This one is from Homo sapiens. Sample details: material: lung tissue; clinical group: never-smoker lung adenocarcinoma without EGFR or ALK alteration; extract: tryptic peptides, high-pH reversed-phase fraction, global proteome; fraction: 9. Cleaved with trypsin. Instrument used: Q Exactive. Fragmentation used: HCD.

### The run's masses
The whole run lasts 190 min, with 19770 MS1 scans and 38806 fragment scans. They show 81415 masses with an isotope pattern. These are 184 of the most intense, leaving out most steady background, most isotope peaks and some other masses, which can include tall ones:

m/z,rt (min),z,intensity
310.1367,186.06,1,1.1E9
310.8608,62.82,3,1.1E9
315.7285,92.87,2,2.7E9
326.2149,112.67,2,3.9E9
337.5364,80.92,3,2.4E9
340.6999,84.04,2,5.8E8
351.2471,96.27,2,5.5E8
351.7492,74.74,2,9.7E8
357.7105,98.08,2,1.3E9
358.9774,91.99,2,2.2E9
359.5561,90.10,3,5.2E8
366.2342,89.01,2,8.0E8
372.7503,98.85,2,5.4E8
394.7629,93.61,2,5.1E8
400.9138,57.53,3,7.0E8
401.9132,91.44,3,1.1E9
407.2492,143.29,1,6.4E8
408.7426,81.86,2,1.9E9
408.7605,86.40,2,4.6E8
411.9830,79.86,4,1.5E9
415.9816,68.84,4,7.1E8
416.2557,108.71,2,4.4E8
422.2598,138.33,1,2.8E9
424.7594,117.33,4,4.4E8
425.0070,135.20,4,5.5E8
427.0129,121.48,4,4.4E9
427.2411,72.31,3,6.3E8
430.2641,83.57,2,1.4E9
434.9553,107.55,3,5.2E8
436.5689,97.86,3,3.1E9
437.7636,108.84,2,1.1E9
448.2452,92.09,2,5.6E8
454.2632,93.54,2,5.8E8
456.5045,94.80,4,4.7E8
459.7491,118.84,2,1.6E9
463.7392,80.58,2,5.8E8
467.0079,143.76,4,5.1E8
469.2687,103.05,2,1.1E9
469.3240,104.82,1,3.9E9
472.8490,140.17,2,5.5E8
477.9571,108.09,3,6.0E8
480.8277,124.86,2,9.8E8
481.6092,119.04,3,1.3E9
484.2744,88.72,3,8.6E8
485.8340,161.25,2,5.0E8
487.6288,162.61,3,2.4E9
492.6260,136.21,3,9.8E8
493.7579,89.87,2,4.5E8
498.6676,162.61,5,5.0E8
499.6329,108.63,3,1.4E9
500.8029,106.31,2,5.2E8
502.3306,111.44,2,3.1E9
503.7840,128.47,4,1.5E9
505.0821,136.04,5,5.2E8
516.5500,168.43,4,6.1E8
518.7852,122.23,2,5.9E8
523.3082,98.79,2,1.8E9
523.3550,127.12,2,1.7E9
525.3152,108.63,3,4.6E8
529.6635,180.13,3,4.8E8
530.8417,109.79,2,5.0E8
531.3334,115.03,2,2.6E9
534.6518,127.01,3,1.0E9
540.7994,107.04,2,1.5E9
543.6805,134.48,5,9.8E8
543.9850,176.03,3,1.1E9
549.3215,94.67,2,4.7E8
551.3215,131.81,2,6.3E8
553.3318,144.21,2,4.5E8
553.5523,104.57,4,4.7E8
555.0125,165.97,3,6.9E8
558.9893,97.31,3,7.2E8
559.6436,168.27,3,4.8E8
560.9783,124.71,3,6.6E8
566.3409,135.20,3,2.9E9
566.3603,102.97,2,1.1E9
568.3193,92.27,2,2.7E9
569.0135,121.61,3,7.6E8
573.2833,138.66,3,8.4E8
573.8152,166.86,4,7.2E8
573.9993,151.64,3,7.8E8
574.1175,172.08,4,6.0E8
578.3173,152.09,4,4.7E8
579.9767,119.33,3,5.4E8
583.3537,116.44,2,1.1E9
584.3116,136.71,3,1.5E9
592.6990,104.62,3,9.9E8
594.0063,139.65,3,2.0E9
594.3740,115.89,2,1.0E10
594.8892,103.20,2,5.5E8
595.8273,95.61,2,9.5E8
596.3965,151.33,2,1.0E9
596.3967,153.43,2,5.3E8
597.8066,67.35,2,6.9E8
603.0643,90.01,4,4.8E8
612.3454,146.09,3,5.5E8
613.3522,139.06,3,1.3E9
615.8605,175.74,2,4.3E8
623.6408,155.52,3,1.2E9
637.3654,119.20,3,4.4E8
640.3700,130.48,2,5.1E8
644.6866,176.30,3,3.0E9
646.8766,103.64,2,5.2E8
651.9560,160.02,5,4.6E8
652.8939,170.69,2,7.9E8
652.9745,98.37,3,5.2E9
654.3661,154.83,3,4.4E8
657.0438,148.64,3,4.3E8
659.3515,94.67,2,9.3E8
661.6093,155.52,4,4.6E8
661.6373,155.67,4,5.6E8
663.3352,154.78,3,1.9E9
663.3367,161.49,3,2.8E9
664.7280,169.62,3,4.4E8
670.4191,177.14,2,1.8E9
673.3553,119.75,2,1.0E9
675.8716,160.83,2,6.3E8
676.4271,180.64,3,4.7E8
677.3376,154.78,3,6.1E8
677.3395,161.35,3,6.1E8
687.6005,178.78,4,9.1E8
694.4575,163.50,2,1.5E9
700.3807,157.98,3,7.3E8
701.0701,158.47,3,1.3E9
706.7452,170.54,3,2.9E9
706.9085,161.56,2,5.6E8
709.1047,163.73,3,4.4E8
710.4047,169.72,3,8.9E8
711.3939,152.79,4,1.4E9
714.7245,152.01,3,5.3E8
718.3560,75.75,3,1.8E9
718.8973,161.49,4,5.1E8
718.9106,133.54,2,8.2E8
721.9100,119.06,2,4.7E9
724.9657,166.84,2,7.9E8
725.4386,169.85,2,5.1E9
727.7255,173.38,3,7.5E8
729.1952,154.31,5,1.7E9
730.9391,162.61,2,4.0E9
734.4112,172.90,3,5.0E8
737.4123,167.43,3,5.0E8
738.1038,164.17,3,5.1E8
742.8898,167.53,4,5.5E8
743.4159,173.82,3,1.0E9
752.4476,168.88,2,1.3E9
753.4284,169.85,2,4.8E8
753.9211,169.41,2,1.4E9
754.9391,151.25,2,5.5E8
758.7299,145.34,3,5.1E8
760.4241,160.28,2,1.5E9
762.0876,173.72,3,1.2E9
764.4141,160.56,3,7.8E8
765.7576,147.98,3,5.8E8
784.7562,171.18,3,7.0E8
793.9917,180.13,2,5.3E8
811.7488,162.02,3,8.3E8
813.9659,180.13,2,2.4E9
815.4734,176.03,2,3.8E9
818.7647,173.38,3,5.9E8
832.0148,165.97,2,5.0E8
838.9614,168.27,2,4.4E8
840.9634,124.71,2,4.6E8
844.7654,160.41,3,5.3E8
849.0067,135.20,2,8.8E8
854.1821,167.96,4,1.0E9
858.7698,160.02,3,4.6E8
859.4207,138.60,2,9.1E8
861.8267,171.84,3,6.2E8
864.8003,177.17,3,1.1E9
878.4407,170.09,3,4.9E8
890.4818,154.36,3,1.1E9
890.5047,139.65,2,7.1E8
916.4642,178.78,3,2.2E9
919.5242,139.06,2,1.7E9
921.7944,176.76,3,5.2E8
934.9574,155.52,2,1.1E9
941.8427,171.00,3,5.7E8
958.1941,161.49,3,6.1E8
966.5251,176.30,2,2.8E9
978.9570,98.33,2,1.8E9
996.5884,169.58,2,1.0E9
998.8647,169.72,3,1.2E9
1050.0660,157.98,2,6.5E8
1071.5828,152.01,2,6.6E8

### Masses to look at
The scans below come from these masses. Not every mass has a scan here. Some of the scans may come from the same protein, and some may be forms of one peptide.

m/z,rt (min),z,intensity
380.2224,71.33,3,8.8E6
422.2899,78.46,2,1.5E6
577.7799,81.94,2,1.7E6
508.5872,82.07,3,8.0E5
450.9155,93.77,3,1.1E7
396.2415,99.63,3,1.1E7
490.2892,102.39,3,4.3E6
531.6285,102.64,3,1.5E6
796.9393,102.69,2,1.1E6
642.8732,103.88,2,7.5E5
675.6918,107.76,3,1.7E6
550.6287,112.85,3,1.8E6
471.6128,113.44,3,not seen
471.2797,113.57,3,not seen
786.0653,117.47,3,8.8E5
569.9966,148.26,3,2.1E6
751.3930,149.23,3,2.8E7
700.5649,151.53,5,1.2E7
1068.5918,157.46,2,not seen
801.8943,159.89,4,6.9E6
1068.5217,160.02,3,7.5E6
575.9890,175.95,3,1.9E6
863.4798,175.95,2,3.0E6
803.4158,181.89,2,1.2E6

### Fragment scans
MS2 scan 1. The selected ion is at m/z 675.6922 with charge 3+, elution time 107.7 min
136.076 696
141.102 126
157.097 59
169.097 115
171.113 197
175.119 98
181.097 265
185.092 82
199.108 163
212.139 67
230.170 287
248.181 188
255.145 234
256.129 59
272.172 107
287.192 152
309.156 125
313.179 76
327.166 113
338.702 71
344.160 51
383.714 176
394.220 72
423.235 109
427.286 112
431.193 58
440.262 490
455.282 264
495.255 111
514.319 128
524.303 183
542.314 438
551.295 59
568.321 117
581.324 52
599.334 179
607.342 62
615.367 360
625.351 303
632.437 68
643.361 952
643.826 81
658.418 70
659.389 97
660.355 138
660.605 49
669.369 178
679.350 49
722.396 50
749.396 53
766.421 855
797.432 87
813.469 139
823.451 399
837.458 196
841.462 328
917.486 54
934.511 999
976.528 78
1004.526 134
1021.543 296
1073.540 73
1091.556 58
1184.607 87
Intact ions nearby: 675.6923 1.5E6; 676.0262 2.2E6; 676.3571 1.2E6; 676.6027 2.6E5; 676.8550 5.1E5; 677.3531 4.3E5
Match: [TMT6plex]-GPASTPTYSPAPTQPAPR
Certainty: 99%
Protein: Coiled-coil and C2 domain-containing protein 1A (CC2D1A, Q6P1N0)
Interpreted peaks:
136.076	imm Y
141.102	PA-28 internal
157.097	SP-28 internal
169.097	PA internal
171.113	TP-28 internal
175.119	y1
181.097	TP-18 internal
185.092	SP internal
199.108	TP internal
230.170	cleaved tag
255.145	y2-17
256.129	PAS internal
272.172	y2
287.192	b1
309.156	PTQ-18 internal
327.166	PTQ internal
383.714	y7^2
423.235	y4-17
427.286	a3
440.262	y4
455.282	b3
495.255	PAPTQ internal
514.319	a4
524.303	b4-18
542.314	b4
551.295	y5-17
568.321	y5
615.367	a5
625.351	b5-18
643.361	b5
669.369	y6
749.396	y7-17
766.421	y7
813.469	a7
823.451	b7-18
837.458	y8
841.462	b7
917.486	y9-17
934.511	y9
976.528	a8
1004.526	b8
1021.543	y10
1073.540	b9-18
1091.556	b9
1184.607	y11

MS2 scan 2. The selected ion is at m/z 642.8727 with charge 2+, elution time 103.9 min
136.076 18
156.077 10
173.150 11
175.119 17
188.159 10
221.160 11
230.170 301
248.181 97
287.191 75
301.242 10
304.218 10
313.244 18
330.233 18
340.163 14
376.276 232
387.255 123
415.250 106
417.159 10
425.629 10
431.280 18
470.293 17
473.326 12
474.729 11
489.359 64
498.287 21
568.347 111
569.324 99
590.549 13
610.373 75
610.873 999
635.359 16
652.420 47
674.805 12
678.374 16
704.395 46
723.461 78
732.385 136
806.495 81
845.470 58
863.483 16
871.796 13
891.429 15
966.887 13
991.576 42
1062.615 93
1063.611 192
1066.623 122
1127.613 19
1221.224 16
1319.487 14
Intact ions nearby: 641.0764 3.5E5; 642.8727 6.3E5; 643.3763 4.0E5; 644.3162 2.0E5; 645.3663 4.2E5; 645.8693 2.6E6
Match: [TMT6plex]-GQM[Oxidation]AYIK[TMT6plex]
Certainty: 99%
Protein: Adaptin ear-binding coat-associated protein 2 (NECAP2, Q9NVZ3)
Interpreted peaks:
136.076	imm Y
230.170	cleaved tag
287.191	b1
376.276	y1
387.255	a2
415.250	b2
489.359	y2
498.287	b3-64
569.324	b4-64
610.873	precursor-64^2
652.420	y3
723.461	y4
732.385	b5-64
806.495	y5-64
845.470	b6-64

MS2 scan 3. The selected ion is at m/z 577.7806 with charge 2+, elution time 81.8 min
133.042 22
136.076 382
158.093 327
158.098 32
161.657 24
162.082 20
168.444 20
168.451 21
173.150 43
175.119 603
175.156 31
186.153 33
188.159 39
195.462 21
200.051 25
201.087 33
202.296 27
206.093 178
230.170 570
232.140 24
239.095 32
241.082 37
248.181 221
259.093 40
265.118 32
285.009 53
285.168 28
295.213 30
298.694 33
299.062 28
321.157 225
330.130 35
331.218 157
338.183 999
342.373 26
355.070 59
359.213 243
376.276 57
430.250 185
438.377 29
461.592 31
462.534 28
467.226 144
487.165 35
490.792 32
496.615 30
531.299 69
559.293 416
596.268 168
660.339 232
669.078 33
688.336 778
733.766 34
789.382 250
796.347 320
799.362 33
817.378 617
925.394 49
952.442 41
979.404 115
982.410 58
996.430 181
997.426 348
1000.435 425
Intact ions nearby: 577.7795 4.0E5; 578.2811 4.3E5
Match: [TMT6plex]-EAEEEYR
Certainty: 99%
Protein: Putative RNA-binding protein Luc7-like 1 (LUC7L, Q9NQ29)
Interpreted peaks:
136.076	imm Y
158.093	y1-17
175.119	y1
201.087	AE internal
230.170	cleaved tag
241.082	EE-18 internal
259.093	EE internal
321.157	y2-17
330.130	AEE internal
331.218	a1
338.183	y2
359.213	b1
430.250	b2
467.226	y3
531.299	a3
559.293	b3
596.268	y4
660.339	a4
688.336	b4
789.382	a5
796.347	y6
799.362	b5-18
817.378	b5

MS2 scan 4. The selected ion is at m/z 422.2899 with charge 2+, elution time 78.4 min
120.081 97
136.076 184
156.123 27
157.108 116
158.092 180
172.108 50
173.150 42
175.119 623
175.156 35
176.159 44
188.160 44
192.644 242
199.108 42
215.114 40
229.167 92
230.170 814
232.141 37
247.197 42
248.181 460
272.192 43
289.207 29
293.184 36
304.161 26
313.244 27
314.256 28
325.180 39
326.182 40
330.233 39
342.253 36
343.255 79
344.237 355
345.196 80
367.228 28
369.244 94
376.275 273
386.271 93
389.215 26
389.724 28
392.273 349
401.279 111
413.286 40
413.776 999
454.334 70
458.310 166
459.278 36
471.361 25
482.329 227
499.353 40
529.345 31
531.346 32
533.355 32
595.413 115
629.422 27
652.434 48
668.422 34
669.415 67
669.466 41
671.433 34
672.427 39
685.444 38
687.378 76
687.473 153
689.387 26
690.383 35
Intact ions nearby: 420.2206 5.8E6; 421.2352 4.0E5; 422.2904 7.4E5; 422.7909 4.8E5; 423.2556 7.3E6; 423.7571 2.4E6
Match: unassigned

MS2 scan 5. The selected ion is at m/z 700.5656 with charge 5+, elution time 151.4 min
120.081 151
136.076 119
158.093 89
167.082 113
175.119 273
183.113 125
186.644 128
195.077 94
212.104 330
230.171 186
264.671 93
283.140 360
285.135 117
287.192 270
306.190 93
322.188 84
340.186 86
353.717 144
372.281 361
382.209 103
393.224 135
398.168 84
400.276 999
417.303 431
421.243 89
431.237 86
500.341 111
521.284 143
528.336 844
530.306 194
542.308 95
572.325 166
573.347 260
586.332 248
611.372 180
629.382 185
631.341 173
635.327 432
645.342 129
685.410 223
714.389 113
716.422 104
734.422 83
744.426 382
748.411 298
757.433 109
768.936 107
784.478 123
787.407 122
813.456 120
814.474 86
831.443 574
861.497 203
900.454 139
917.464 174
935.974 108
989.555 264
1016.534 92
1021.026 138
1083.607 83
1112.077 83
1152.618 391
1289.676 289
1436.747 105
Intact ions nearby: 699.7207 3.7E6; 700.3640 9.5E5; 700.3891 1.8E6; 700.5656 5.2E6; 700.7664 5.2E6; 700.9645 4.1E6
Match: [TMT6plex]-GIQTSDPNAVVM[Oxidation]GLAPEHFHYQILNQAFR
Certainty: 90%
Protein: Haloacid dehalogenase-like hydrolase domain-containing protein 2 (HDHD2, Q9H0R4)
Interpreted peaks:
120.081	imm F
136.076	imm Y
158.093	y1-17
175.119	y1
212.104	PN internal
230.171	cleaved tag
283.140	PNA internal
285.135	HF internal
287.192	b1
322.188	y2
372.281	a2
382.209	PNAV internal
393.224	y3
398.168	DPNA internal
400.276	b2
500.341	a3
521.284	y4
528.336	b3
611.372	b4-18
629.382	b4
635.327	y5
645.342	y10^2
716.422	b5
748.411	y6
787.407	y12^2
831.443	b6
861.497	y7
900.454	y14^2
935.974	y15^2
989.555	y8
1021.026	y17^2
1152.618	y9
1289.676	y10
1436.747	y11

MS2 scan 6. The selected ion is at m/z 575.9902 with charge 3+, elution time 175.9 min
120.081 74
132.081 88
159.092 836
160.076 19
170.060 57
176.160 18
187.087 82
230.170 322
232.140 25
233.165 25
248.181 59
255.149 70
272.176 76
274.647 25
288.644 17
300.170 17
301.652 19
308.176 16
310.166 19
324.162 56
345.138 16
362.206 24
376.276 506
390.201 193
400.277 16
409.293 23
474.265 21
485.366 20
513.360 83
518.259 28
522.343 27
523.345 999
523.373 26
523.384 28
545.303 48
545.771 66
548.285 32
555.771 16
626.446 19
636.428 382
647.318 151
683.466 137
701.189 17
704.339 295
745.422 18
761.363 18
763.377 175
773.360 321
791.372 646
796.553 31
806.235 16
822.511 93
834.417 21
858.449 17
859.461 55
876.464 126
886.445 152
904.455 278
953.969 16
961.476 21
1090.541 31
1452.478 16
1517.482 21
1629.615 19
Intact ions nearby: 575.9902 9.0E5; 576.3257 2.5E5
Match: [TMT6plex]-C[Carbamidomethyl]WAGSLWLFK[TMT6plex]
Certainty: 99%
Protein: Methylosome protein WDR77 (WDR77, Q9BQA1)
Interpreted peaks:
120.081	imm F
159.092	imm W
230.170	cleaved tag
272.176	LW-28 internal
300.170	LW internal
362.206	a1
376.276	y1
390.201	b1
523.345	y2
548.285	a2
636.428	y3
647.318	b3
704.339	b4
763.377	a5
773.360	b5-18
791.372	b5
822.511	y4
876.464	a6
886.445	b6-18
904.455	b6
1090.541	b7

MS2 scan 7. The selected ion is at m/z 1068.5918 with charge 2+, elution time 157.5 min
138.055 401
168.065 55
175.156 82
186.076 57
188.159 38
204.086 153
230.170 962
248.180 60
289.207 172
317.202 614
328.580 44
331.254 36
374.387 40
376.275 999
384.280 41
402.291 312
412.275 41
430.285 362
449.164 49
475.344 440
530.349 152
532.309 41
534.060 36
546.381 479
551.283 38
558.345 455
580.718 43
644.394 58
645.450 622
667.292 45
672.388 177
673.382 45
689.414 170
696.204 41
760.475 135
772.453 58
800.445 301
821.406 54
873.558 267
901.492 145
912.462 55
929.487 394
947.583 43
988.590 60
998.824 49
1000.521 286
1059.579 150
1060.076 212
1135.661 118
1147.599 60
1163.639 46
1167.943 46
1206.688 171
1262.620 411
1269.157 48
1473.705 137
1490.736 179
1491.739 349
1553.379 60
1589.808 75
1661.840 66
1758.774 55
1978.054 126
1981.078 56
Match: [TMT6plex]-SIQNQEAFDLDVAVK[TMT6plex] as its M+1 isotope
Certainty: 99%
Protein: CD109 antigen (CD109, Q6YHK3)
Interpreted peaks:
230.170	cleaved tag
289.207	a1
317.202	b1
376.275	y1
402.291	a2
412.275	b2-18
430.285	b2
475.344	y2
530.349	a3
546.381	y3
558.345	b3
644.394	a4
645.450	y4
672.388	b4
760.475	y5
772.453	a5
800.445	b5
873.558	y6
901.492	a6
912.462	b6-17
929.487	b6
988.590	y7
1000.521	b7
1059.579	precursor-17^2
1060.076	precursor-17^2 M+1
1135.661	y8
1147.599	b8
1206.688	y9
1262.620	b9
1473.705	b11-17
1490.736	b11
1491.739	b11 M+1
1589.808	b12

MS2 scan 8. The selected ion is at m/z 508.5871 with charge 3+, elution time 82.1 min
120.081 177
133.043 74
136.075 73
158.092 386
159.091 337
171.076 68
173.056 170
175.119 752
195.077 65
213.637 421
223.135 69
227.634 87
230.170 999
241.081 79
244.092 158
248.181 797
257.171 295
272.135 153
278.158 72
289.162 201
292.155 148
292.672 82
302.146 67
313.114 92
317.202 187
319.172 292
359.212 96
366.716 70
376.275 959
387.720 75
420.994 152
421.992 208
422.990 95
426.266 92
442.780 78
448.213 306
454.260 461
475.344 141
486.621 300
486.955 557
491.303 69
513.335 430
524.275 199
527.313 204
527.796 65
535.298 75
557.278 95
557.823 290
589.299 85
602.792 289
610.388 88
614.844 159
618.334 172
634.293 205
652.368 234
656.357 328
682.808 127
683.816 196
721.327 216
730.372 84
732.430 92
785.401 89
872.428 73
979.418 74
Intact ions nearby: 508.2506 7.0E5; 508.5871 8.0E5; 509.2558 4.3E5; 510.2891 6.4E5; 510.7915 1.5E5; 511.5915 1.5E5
Match: [TMT6plex]-ASREESWESGR as its M+1 isotope
Certainty: 99%
Protein: Putative RNA-binding protein Luc7-like 1 (LUC7L, Q9NQ29)
Interpreted peaks:
158.092	y1-17
159.091	imm W
175.119	y1
230.170	cleaved tag
302.146	y3-17
319.172	y3
448.213	y4
527.313	b3-17
602.792	b8^2
634.293	y5
656.357	b4-17
721.327	y6
785.401	b5-17
872.428	b6-17
979.418	y8

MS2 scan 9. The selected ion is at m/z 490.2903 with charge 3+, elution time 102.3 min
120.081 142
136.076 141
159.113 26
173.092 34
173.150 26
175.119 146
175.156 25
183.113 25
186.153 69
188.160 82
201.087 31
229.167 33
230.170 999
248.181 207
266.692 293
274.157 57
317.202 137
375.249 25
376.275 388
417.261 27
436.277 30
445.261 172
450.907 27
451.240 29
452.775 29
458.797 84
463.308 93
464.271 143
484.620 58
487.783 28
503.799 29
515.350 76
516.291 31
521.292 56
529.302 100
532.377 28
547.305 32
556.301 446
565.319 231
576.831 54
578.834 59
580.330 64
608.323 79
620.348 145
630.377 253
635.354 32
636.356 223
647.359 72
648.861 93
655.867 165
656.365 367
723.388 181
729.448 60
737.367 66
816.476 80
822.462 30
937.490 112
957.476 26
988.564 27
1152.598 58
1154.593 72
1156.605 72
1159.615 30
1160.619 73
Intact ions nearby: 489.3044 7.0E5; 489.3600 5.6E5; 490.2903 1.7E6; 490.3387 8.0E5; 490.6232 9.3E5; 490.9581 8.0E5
Match: [TMT6plex]-SFTASVDRK[TMT6plex]
Certainty: 99%
Protein: Nucleolar protein 11 (NOL11, Q9H8H0)
Interpreted peaks:
120.081	imm F
230.170	cleaved tag
266.692	y2^2
317.202	b1
376.275	y1
436.277	a2
452.775	y6^2
464.271	b2
515.350	y2-17
532.377	y2
565.319	b3
576.831	y8^2
630.377	y3-17
636.356	b4
723.388	b5
729.448	y4-17
816.476	y5-17
822.462	b6
937.490	b7
988.564	y7-17

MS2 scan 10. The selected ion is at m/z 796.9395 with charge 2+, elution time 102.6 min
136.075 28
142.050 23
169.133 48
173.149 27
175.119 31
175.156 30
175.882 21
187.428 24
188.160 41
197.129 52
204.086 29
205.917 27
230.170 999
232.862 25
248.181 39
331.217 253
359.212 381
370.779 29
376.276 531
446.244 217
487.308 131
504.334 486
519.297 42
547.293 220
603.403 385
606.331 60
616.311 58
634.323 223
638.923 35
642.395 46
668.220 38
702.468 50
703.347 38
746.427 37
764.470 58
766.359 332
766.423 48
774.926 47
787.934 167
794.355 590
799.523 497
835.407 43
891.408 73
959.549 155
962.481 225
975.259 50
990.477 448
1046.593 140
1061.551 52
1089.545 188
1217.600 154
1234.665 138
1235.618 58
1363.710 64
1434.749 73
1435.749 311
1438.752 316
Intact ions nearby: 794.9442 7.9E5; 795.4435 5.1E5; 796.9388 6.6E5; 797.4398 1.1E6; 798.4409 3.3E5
Match: [TMT6plex]-ESTSC[Carbamidomethyl]PVVQK[TMT6plex]
Certainty: 99%
Protein: Nucleolar protein 11 (NOL11, Q9H8H0)
Interpreted peaks:
169.133	PV-28 internal
197.129	PV internal
230.170	cleaved tag
331.217	a1
359.212	b1
376.276	y1
446.244	b2
487.308	y2-17
504.334	y2
519.297	a3
547.293	b3
603.403	y3
606.331	a4
616.311	b4-18
634.323	b4
702.468	y4
766.359	a5
787.934	precursor-18^2
794.355	b5
799.523	y5
891.408	b6
959.549	y6
962.481	a7
990.477	b7
1046.593	y7
1061.551	a8
1089.545	b8
1217.600	b9
1234.665	y9

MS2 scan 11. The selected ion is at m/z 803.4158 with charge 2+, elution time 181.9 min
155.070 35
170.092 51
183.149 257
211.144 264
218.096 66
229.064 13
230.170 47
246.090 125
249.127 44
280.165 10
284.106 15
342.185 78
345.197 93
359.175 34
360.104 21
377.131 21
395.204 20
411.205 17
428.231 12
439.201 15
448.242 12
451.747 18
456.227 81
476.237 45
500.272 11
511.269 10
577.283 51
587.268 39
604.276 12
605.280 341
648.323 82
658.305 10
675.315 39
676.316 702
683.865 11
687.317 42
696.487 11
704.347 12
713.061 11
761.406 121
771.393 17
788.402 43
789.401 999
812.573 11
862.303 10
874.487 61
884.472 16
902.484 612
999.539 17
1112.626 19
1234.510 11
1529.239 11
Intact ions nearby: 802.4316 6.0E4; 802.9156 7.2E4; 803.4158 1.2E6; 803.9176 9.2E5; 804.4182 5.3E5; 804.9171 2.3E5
Match: [TMT6plex]-DMEALLPLMNMV
Certainty: 99%
Protein: PAT complex subunit CCDC47 (CCDC47, Q96A33)
Interpreted peaks:
183.149	LP-28 internal
211.144	LP internal
218.096	MN-28 internal
230.170	cleaved tag
246.090	MN internal
249.127	y2
342.185	PLM internal
345.197	b1
359.175	LMN internal
377.131	MNM internal
448.242	a2
456.227	PLMN internal
476.237	b2
577.283	a3
587.268	b3-18
605.280	b3
648.323	a4
658.305	b4-18
676.316	b4
687.317	y6-17
704.347	y6
761.406	a5
771.393	b5-18
789.401	b5
874.487	a6
884.472	b6-18
902.484	b6
999.539	b7
1112.626	b8

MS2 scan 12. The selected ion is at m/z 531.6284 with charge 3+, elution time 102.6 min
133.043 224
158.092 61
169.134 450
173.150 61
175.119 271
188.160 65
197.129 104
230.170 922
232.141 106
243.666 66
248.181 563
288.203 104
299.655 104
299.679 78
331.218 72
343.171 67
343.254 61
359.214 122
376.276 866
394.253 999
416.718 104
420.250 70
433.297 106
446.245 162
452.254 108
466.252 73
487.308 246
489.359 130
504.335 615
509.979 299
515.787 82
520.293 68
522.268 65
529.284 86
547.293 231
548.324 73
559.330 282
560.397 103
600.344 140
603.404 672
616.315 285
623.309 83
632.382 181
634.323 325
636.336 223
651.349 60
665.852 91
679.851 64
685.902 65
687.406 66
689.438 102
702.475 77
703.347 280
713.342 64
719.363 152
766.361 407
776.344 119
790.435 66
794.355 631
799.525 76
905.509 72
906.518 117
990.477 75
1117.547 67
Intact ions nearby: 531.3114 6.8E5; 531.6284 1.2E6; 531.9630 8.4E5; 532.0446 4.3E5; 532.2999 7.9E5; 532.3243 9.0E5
The same neutral mass as scan 10, in a different charge state and at about the same time. Recurring here: scan 10's b4, b5, b7, y1, y2, y3, y4 and y5.
Match: [TMT6plex]-ESTSC[Carbamidomethyl]PVVQK[TMT6plex]
Certainty: 99%
Protein: Nucleolar protein 11 (NOL11, Q9H8H0)
Interpreted peaks:
133.043	imm C(cam)
230.170	cleaved tag
331.218	a1
359.214	b1
376.276	y1
446.245	b2
487.308	y2-17
504.335	y2
529.284	b3-18
547.293	b3
603.404	y3
616.315	b4-18
634.323	b4
702.475	y4
766.361	a5
776.344	b5-18
794.355	b5
799.525	y5
990.477	b7

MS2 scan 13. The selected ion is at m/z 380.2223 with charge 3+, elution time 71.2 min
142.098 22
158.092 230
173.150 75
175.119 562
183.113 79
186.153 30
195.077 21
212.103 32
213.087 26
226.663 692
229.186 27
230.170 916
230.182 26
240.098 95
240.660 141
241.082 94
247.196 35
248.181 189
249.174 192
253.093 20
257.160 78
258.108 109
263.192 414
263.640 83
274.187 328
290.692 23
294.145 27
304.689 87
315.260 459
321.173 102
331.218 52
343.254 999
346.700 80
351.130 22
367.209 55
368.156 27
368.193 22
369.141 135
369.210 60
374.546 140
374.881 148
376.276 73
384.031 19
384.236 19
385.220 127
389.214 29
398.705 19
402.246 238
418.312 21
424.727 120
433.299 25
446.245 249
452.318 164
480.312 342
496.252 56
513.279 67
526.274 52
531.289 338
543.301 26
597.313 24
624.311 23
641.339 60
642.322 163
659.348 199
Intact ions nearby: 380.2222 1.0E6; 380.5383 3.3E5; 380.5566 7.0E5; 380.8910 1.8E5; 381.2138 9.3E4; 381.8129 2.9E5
Match: [TMT6plex]-LHQEQVR
Certainty: 99%
Protein: Guanylate-binding protein 5 (GBP5, Q96PP8)
Interpreted peaks:
158.092	y1-17
175.119	y1
230.170	cleaved tag
240.098	QE-18 internal
240.660	b2^2
257.160	y2-17
258.108	QE internal
274.187	y2
304.689	b3^2
315.260	a1
321.173	y5-18^2
343.254	b1
369.210	b4^2
374.546	precursor-17^3
374.881	precursor-17^3 M+1
384.236	y3-18
385.220	y3-17
398.705	y6^2
402.246	y3
424.727	b5-17^2
452.318	a2
480.312	b2
513.279	y4-18
531.289	y4
641.339	y5-18
642.322	y5-17
659.348	y5
Apparently also in the isolation window: [TMT6plex]-TDPAHDVR, charge 3, m/z 380.54; its peaks: y3 389.214, b2 446.245, y4 526.274, b3 543.301, y5 597.313

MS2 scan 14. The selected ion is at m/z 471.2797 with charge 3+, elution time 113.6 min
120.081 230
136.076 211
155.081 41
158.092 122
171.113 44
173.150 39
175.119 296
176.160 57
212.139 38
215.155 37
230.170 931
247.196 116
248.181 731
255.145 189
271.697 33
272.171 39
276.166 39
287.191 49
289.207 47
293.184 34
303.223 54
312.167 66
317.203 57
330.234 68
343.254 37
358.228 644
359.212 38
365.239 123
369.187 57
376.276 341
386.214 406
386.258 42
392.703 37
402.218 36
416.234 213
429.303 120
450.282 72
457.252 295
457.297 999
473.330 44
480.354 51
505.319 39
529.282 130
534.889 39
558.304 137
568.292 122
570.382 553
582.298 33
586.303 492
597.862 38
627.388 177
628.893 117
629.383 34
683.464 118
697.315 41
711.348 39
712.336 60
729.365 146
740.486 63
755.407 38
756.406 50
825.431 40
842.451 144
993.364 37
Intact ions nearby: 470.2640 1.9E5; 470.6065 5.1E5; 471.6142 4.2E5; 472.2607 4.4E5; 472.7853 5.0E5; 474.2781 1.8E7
Match: [TMT6plex]-QVILGNTAGGPR
Certainty: 99%
Protein: Calpain-13 (CAPN13, Q6MZZ7)
Interpreted peaks:
155.081	GP internal
158.092	y1-17
171.113	LG internal
175.119	y1
230.170	cleaved tag
255.145	y2-17
272.171	y2
312.167	y3-17
330.234	a1
358.228	b1
369.187	y4-17
386.214	y4
429.303	a2
457.252	y5
457.297	b2
558.304	y6
570.382	b3
683.464	b4
711.348	y8-18
712.336	y8-17
729.365	y8
740.486	b5
842.451	y9

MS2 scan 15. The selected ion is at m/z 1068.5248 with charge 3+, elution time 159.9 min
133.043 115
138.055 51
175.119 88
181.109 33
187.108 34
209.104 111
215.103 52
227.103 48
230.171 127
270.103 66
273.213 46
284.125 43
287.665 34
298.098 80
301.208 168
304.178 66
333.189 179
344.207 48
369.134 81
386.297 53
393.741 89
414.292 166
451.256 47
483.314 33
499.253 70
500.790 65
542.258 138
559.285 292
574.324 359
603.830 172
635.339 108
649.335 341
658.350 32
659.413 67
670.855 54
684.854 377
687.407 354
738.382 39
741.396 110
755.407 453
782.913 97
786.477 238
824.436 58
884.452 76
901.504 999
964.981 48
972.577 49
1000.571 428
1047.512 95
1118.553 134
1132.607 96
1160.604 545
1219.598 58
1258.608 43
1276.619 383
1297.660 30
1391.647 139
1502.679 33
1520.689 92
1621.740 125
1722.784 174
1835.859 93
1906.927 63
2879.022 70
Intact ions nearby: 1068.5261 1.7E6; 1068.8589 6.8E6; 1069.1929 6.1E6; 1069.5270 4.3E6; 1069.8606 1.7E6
Match: [TMT6plex]-AIC[Carbamidomethyl]IVDVC[Carbamidomethyl]HALTTEDGTAYEPVPEGTR
Certainty: 99%
Protein: Disintegrin and metalloproteinase domain-containing protein 8 (ADAM8, P78325)
Interpreted peaks:
133.043	imm C(cam)
175.119	y1
181.109	HA-28 internal
187.108	VD-28 internal
209.104	HA internal
215.103	VD internal
227.103	EP internal
230.171	cleaved tag
270.103	C[Carbamidomethyl]H-28 internal
273.213	a1
284.125	PEG internal
298.098	C[Carbamidomethyl]H internal
301.208	b1
333.189	y3
369.134	C[Carbamidomethyl]HA internal
386.297	a2
414.292	b2
542.258	y5-17
559.285	y5
574.324	b3
649.335	b9^2
658.350	y6
659.413	a4
684.854	b10^2
687.407	b4
738.382	y7-17
741.396	b11^2
755.407	y7
782.913	b12-18^2
786.477	b5
884.452	y8
901.504	b6
972.577	a7
1000.571	b7
1047.512	y9
1118.553	y10
1132.607	a8
1160.604	b8
1219.598	y11
1258.608	y12-18
1276.619	y12
1297.660	b9
1391.647	y13
1502.679	y14-18
1520.689	y14
1621.740	y15
1722.784	y16
1835.859	y17

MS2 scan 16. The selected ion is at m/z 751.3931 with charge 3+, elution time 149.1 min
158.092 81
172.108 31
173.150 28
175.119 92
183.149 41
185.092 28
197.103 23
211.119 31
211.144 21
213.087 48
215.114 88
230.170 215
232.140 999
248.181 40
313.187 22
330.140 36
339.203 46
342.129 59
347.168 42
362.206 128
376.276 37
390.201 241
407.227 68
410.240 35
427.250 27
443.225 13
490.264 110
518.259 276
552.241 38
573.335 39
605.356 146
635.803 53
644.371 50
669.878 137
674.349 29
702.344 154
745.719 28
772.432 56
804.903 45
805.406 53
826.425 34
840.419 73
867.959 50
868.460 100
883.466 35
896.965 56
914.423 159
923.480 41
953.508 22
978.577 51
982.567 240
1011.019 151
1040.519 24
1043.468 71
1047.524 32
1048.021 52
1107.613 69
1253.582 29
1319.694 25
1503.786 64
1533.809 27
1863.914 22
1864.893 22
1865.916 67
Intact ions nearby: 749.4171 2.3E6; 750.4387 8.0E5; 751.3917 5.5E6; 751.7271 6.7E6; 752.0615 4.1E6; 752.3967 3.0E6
Match: [TMT6plex]-C[Carbamidomethyl]QPSPDEARPLQALLDGR
Certainty: 99%
Protein: Insulin-like growth factor-binding protein 3 (IGFBP3, P17936)
Interpreted peaks:
158.092	y1-17
175.119	y1
183.149	PL-28 internal
185.092	PS internal
211.144	PL internal
213.087	PD internal
215.114	y2-17
230.170	cleaved tag
232.140	y2
313.187	LQA internal
330.140	y3-17
339.203	PLQ internal
342.129	PDE internal
347.168	y3
362.206	a1
390.201	b1
410.240	PLQA internal
443.225	y4-17
490.264	a2
518.259	b2
573.335	y5
605.356	y11^2
635.803	b9^2
644.371	y6
669.878	y12^2
674.349	a4
702.344	b4
745.719	precursor-17^3
772.432	y7
804.903	b12^2
805.406	b12^2 M+1
840.419	b13^2
867.959	y16^2
868.460	y16^2 M+1
896.965	b14^2
914.423	b6
923.480	y17-17^2
953.508	b15^2
982.567	y9
1011.019	b16^2
1043.468	b7
1253.582	b9-17
1533.809	y14-17

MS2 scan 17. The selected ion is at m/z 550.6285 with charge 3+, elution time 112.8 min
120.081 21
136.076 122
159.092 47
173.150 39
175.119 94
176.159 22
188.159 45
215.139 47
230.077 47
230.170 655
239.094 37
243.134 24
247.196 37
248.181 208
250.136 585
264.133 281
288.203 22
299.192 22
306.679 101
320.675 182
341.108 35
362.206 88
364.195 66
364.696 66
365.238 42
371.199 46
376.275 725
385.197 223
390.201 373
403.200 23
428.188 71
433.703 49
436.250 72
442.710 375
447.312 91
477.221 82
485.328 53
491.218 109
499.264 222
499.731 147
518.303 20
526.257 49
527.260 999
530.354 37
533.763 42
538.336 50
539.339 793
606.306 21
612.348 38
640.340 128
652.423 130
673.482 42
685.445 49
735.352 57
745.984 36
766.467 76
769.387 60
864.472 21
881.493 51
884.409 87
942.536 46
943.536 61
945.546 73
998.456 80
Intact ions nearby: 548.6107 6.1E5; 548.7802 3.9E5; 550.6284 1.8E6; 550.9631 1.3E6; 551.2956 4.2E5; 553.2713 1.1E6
Match: [TMT6plex]-C[Carbamidomethyl]HLEDNLYK[TMT6plex]
Certainty: 99%
Protein: Integrin beta-2 (ITGB2, P05107)
Interpreted peaks:
136.076	imm Y
215.139	LE-28 internal
230.077	DN internal
230.170	cleaved tag
243.134	LE internal
264.133	b2^2
320.675	b3^2
362.206	a1
376.275	y1
385.197	b4^2
390.201	b1
433.703	b5-18^2
442.710	b5^2
491.218	b6-17^2
499.264	a2
499.731	b6^2
527.260	b2
539.339	y2
612.348	a3
640.340	b3
652.423	y3
766.467	y4
769.387	b4
864.472	y5-17
881.493	y5
884.409	b5
998.456	b6

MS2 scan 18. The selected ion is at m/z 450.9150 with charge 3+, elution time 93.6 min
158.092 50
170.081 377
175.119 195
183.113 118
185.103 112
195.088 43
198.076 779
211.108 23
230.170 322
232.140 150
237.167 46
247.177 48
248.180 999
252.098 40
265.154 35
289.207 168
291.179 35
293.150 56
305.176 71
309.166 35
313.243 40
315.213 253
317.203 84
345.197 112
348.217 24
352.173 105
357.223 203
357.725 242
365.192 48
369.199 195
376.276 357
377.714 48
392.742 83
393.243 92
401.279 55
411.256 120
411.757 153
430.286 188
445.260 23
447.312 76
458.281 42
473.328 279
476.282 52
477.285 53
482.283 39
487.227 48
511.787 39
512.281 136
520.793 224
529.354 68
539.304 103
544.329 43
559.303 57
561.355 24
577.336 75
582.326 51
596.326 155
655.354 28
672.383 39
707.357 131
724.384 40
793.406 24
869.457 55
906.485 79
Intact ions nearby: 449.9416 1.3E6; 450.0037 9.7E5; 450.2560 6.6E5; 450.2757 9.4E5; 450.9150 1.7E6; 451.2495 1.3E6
Match: not identified

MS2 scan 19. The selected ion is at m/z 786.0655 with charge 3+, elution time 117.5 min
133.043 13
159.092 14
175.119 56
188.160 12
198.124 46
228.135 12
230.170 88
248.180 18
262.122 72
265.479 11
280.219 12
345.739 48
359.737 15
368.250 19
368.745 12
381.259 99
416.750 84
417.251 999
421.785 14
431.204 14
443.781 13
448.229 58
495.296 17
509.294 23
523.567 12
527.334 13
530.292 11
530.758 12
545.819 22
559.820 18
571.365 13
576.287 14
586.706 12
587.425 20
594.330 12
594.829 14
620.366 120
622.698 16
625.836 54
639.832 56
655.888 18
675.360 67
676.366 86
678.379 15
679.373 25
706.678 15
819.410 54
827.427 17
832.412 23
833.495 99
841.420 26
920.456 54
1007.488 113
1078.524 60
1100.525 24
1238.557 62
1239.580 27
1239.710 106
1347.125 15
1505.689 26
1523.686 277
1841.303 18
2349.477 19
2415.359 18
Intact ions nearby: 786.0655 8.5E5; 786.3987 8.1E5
Match: [TMT6plex]-K[TMT6plex]MDPSTC[Carbamidomethyl]ASTGSVQWSR
Certainty: 99%
Protein: Disintegrin and metalloproteinase domain-containing protein 10 (ADAM10, O14672)
Interpreted peaks:
133.043	imm C(cam)
159.092	imm W
175.119	y1
228.135	VQ internal
230.170	cleaved tag
359.737	b2^2
417.251	b3^2
431.204	y3-17
448.229	y3
509.294	b5^2
530.758	y10-18^2
559.820	b6^2
576.287	y4
587.425	b1
639.832	b7^2
675.360	y5
819.410	y7
832.412	b12-18^2
833.495	b3
841.420	b12^2
920.456	y8
1007.488	y9
1078.524	y10
1238.557	y11
1505.689	y14-18
1523.686	y14

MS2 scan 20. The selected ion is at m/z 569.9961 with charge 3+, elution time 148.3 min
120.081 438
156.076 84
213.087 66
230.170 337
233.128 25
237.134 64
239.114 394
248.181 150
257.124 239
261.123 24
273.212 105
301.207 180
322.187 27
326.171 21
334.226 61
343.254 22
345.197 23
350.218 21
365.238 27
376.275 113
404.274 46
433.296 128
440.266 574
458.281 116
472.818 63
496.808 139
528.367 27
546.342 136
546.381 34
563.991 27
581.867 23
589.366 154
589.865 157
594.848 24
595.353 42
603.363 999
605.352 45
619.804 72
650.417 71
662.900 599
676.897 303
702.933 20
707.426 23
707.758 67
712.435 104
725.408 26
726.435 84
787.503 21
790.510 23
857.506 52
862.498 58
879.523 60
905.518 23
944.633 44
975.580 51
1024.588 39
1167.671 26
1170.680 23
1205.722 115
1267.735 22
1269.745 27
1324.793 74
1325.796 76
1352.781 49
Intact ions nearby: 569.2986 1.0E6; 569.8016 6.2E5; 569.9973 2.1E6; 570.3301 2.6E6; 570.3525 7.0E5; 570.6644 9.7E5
Match: [TMT6plex]-APIRPDIVNFVHT
Certainty: 99%
Protein: Large ribosomal subunit protein uL4 (RPL4, P36578)
Interpreted peaks:
120.081	imm F
213.087	PD internal
230.170	cleaved tag
237.134	VH internal
239.114	y2-18
257.124	y2
273.212	a1
301.207	b1
326.171	PDI internal
334.226	b4^2
440.266	b6^2
496.808	b7^2
546.342	b8^2
563.991	precursor-18^3
594.848	b9-17^2
603.363	b9^2
650.417	b4-17
676.897	b10^2
726.435	b11^2
862.498	b6-17
879.523	b6
975.580	b7-17
1205.722	b9
1324.793	a10
1325.796	a10 M+1
1352.781	b10

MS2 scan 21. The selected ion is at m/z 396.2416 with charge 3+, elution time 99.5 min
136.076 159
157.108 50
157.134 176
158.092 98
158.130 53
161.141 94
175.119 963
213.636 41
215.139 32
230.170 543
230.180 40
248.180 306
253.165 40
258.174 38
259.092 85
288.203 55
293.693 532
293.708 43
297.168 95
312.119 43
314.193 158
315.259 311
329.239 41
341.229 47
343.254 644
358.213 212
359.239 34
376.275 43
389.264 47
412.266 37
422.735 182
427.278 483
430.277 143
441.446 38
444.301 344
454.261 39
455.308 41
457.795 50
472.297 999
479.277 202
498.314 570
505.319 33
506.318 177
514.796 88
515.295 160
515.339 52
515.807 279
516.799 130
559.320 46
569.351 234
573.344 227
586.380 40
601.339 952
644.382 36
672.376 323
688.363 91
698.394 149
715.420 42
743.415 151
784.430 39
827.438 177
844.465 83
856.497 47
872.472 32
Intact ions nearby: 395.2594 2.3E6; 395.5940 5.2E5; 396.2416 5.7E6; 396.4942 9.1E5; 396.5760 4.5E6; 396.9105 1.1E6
Match: [TMT6plex]-LEEAALRR
Certainty: 99%
Protein: PAT complex subunit CCDC47 (CCDC47, Q96A33)
Interpreted peaks:
157.108	y1-18
158.092	y1-17
175.119	y1
230.170	cleaved tag
258.174	y4^2
259.092	EE internal
293.693	y5^2
314.193	y2-17
315.259	a1
341.229	ALR internal
343.254	b1
358.213	y6^2
412.266	AALR internal
422.735	y7^2
427.278	y3-17
444.301	y3
472.297	b2
498.314	y4-17
515.339	y4
569.351	y5-17
573.344	a3
586.380	y5
601.339	b3
644.382	a4
672.376	b4
698.394	y6-17
715.420	y6
743.415	b5
827.438	y7-17
844.465	y7
856.497	b6

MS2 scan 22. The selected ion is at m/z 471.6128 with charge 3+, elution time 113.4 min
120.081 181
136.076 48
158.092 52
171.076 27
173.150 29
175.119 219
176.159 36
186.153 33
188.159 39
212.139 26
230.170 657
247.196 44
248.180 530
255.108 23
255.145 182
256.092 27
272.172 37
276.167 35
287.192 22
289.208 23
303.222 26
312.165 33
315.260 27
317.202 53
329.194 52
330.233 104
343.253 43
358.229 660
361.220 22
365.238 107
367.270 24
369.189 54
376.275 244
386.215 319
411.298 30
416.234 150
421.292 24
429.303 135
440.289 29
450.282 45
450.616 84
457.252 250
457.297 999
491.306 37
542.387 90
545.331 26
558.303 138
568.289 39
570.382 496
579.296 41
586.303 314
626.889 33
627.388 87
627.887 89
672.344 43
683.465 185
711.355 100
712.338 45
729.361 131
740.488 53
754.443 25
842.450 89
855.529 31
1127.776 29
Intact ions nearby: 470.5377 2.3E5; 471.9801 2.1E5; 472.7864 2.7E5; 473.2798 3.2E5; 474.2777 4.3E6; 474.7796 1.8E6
Match: [TMT6plex]-QVILGNTAGGPR as its M+1 isotope
Certainty: 99%
Protein: Calpain-13 (CAPN13, Q6MZZ7)
Interpreted peaks:
158.092	y1-17
175.119	y1
230.170	cleaved tag
255.145	y2-17
272.172	y2
312.165	y3-17
329.194	y3
330.233	a1
358.229	b1
369.189	y4-17
386.215	y4
429.303	a2
457.252	y5
457.297	b2
542.387	a3
558.303	y6
570.382	b3
672.344	y7
683.465	b4
711.355	y8-18
712.338	y8-17
729.361	y8
740.488	b5
842.450	y9

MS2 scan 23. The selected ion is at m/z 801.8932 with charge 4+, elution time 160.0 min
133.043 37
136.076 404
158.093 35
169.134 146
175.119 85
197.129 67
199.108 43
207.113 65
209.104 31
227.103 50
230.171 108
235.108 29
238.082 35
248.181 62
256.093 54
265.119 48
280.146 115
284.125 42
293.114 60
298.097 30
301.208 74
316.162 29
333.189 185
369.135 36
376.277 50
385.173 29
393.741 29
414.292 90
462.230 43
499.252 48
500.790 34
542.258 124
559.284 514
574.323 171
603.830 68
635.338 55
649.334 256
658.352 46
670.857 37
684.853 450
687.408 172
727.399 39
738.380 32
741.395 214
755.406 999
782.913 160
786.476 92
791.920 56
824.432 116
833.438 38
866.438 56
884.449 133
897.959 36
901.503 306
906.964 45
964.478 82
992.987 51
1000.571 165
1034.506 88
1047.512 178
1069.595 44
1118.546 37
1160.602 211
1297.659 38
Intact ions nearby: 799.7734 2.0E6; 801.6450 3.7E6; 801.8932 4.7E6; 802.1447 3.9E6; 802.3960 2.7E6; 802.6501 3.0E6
Match: [TMT6plex]-AIC[Carbamidomethyl]IVDVC[Carbamidomethyl]HALTTEDGTAYEPVPEGTR as its M+1 isotope
Certainty: 99%
Protein: Disintegrin and metalloproteinase domain-containing protein 8 (ADAM8, P78325)
Interpreted peaks:
133.043	imm C(cam)
136.076	imm Y
158.093	y1-17
169.134	PV-28 internal
175.119	y1
197.129	PV internal
199.108	EP-28 internal
207.113	AY-28 internal
209.104	HA internal
227.103	EP internal
230.171	cleaved tag
235.108	AY internal
265.119	YE-28 internal
280.146	y5^2
284.125	PEG internal
293.114	YE internal
298.097	C[Carbamidomethyl]H internal
301.208	b1
316.162	y3-17
333.189	y3
369.135	C[Carbamidomethyl]HA internal
385.173	PEGT internal
414.292	b2
462.230	y4
542.258	y5-17
559.284	y5
574.323	b3
649.334	b9^2
658.352	y6
684.853	b10^2
687.408	b4
738.380	y7-17
741.395	b11^2
755.406	y7
782.913	b12-18^2
786.476	b5
791.920	b12^2
833.438	b13-18^2
866.438	y8-18
884.449	y8
897.959	b14-18^2
901.503	b6
906.964	b14^2
964.478	b15^2
992.987	b16^2
1000.571	b7
1034.506	b17-18^2
1047.512	y9
1118.546	y10
1160.602	b8
1297.659	b9

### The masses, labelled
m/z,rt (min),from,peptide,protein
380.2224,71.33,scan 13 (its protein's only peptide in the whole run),[TMT6plex]-LHQEQVR,GBP5 (rests on one peptide)
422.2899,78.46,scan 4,no label,-
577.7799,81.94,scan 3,[TMT6plex]-EAEEEYR,LUC7L
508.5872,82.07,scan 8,[TMT6plex]-ASREESWESGR as its M+1 isotope,LUC7L
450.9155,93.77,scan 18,no label,-
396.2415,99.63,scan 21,[TMT6plex]-LEEAALRR,CCDC47
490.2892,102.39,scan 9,[TMT6plex]-SFTASVDRK[TMT6plex],NOL11
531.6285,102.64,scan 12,[TMT6plex]-ESTSC[Carbamidomethyl]PVVQK[TMT6plex],NOL11
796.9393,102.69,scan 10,[TMT6plex]-ESTSC[Carbamidomethyl]PVVQK[TMT6plex],NOL11
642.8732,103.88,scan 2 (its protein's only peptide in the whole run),[TMT6plex]-GQM[Oxidation]AYIK[TMT6plex],NECAP2 (rests on one peptide)
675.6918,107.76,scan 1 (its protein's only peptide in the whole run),[TMT6plex]-GPASTPTYSPAPTQPAPR,CC2D1A (rests on one peptide)
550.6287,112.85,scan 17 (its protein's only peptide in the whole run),[TMT6plex]-C[Carbamidomethyl]HLEDNLYK[TMT6plex],ITGB2 (rests on one peptide)
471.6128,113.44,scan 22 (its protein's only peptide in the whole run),[TMT6plex]-QVILGNTAGGPR as its M+1 isotope,CAPN13 (rests on one peptide)
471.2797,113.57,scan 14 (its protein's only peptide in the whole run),[TMT6plex]-QVILGNTAGGPR,CAPN13 (rests on one peptide)
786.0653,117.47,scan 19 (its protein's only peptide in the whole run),[TMT6plex]-K[TMT6plex]MDPSTC[Carbamidomethyl]ASTGSVQWSR,ADAM10 (rests on one peptide)
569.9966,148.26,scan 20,[TMT6plex]-APIRPDIVNFVHT,RPL4
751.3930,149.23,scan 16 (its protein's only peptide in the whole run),[TMT6plex]-C[Carbamidomethyl]QPSPDEARPLQALLDGR,IGFBP3 (rests on one peptide)
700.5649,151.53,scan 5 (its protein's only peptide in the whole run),[TMT6plex]-GIQTSDPNAVVM[Oxidation]GLAPEHFHYQILNQAFR,HDHD2 (rests on one peptide)
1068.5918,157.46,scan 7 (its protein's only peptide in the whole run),[TMT6plex]-SIQNQEAFDLDVAVK[TMT6plex] as its M+1 isotope,CD109 (rests on one peptide)
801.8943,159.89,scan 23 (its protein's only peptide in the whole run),[TMT6plex]-AIC[Carbamidomethyl]IVDVC[Carbamidomethyl]HALTTEDGTAYEPVPEGTR as its M+1 isotope,ADAM8 (rests on one peptide)
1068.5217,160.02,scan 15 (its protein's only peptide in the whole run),[TMT6plex]-AIC[Carbamidomethyl]IVDVC[Carbamidomethyl]HALTTEDGTAYEPVPEGTR,ADAM8 (rests on one peptide)
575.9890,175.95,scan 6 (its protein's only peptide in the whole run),[TMT6plex]-C[Carbamidomethyl]WAGSLWLFK[TMT6plex],WDR77 (rests on one peptide)
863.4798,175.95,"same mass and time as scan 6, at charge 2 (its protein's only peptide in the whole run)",[TMT6plex]-C[Carbamidomethyl]WAGSLWLFK[TMT6plex],WDR77 (rests on one peptide)
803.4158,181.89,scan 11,[TMT6plex]-DMEALLPLMNMV,CCDC47

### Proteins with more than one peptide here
- Scans 3 and 8: 2 peptides of Putative RNA-binding protein Luc7-like 1 (LUC7L, Q9NQ29). These scans cover residues 168-174 and 331-341 of its 371 residues.
- Scans 9, 10 and 12: 2 peptides of Nucleolar protein 11 (NOL11, Q9H8H0). These scans cover residues 206-214 and 574-583 of its 719 residues.
- Scans 11 and 21: 2 peptides of PAT complex subunit CCDC47 (CCDC47, Q96A33). These scans cover residues 375-386 and 456-463 of its 483 residues.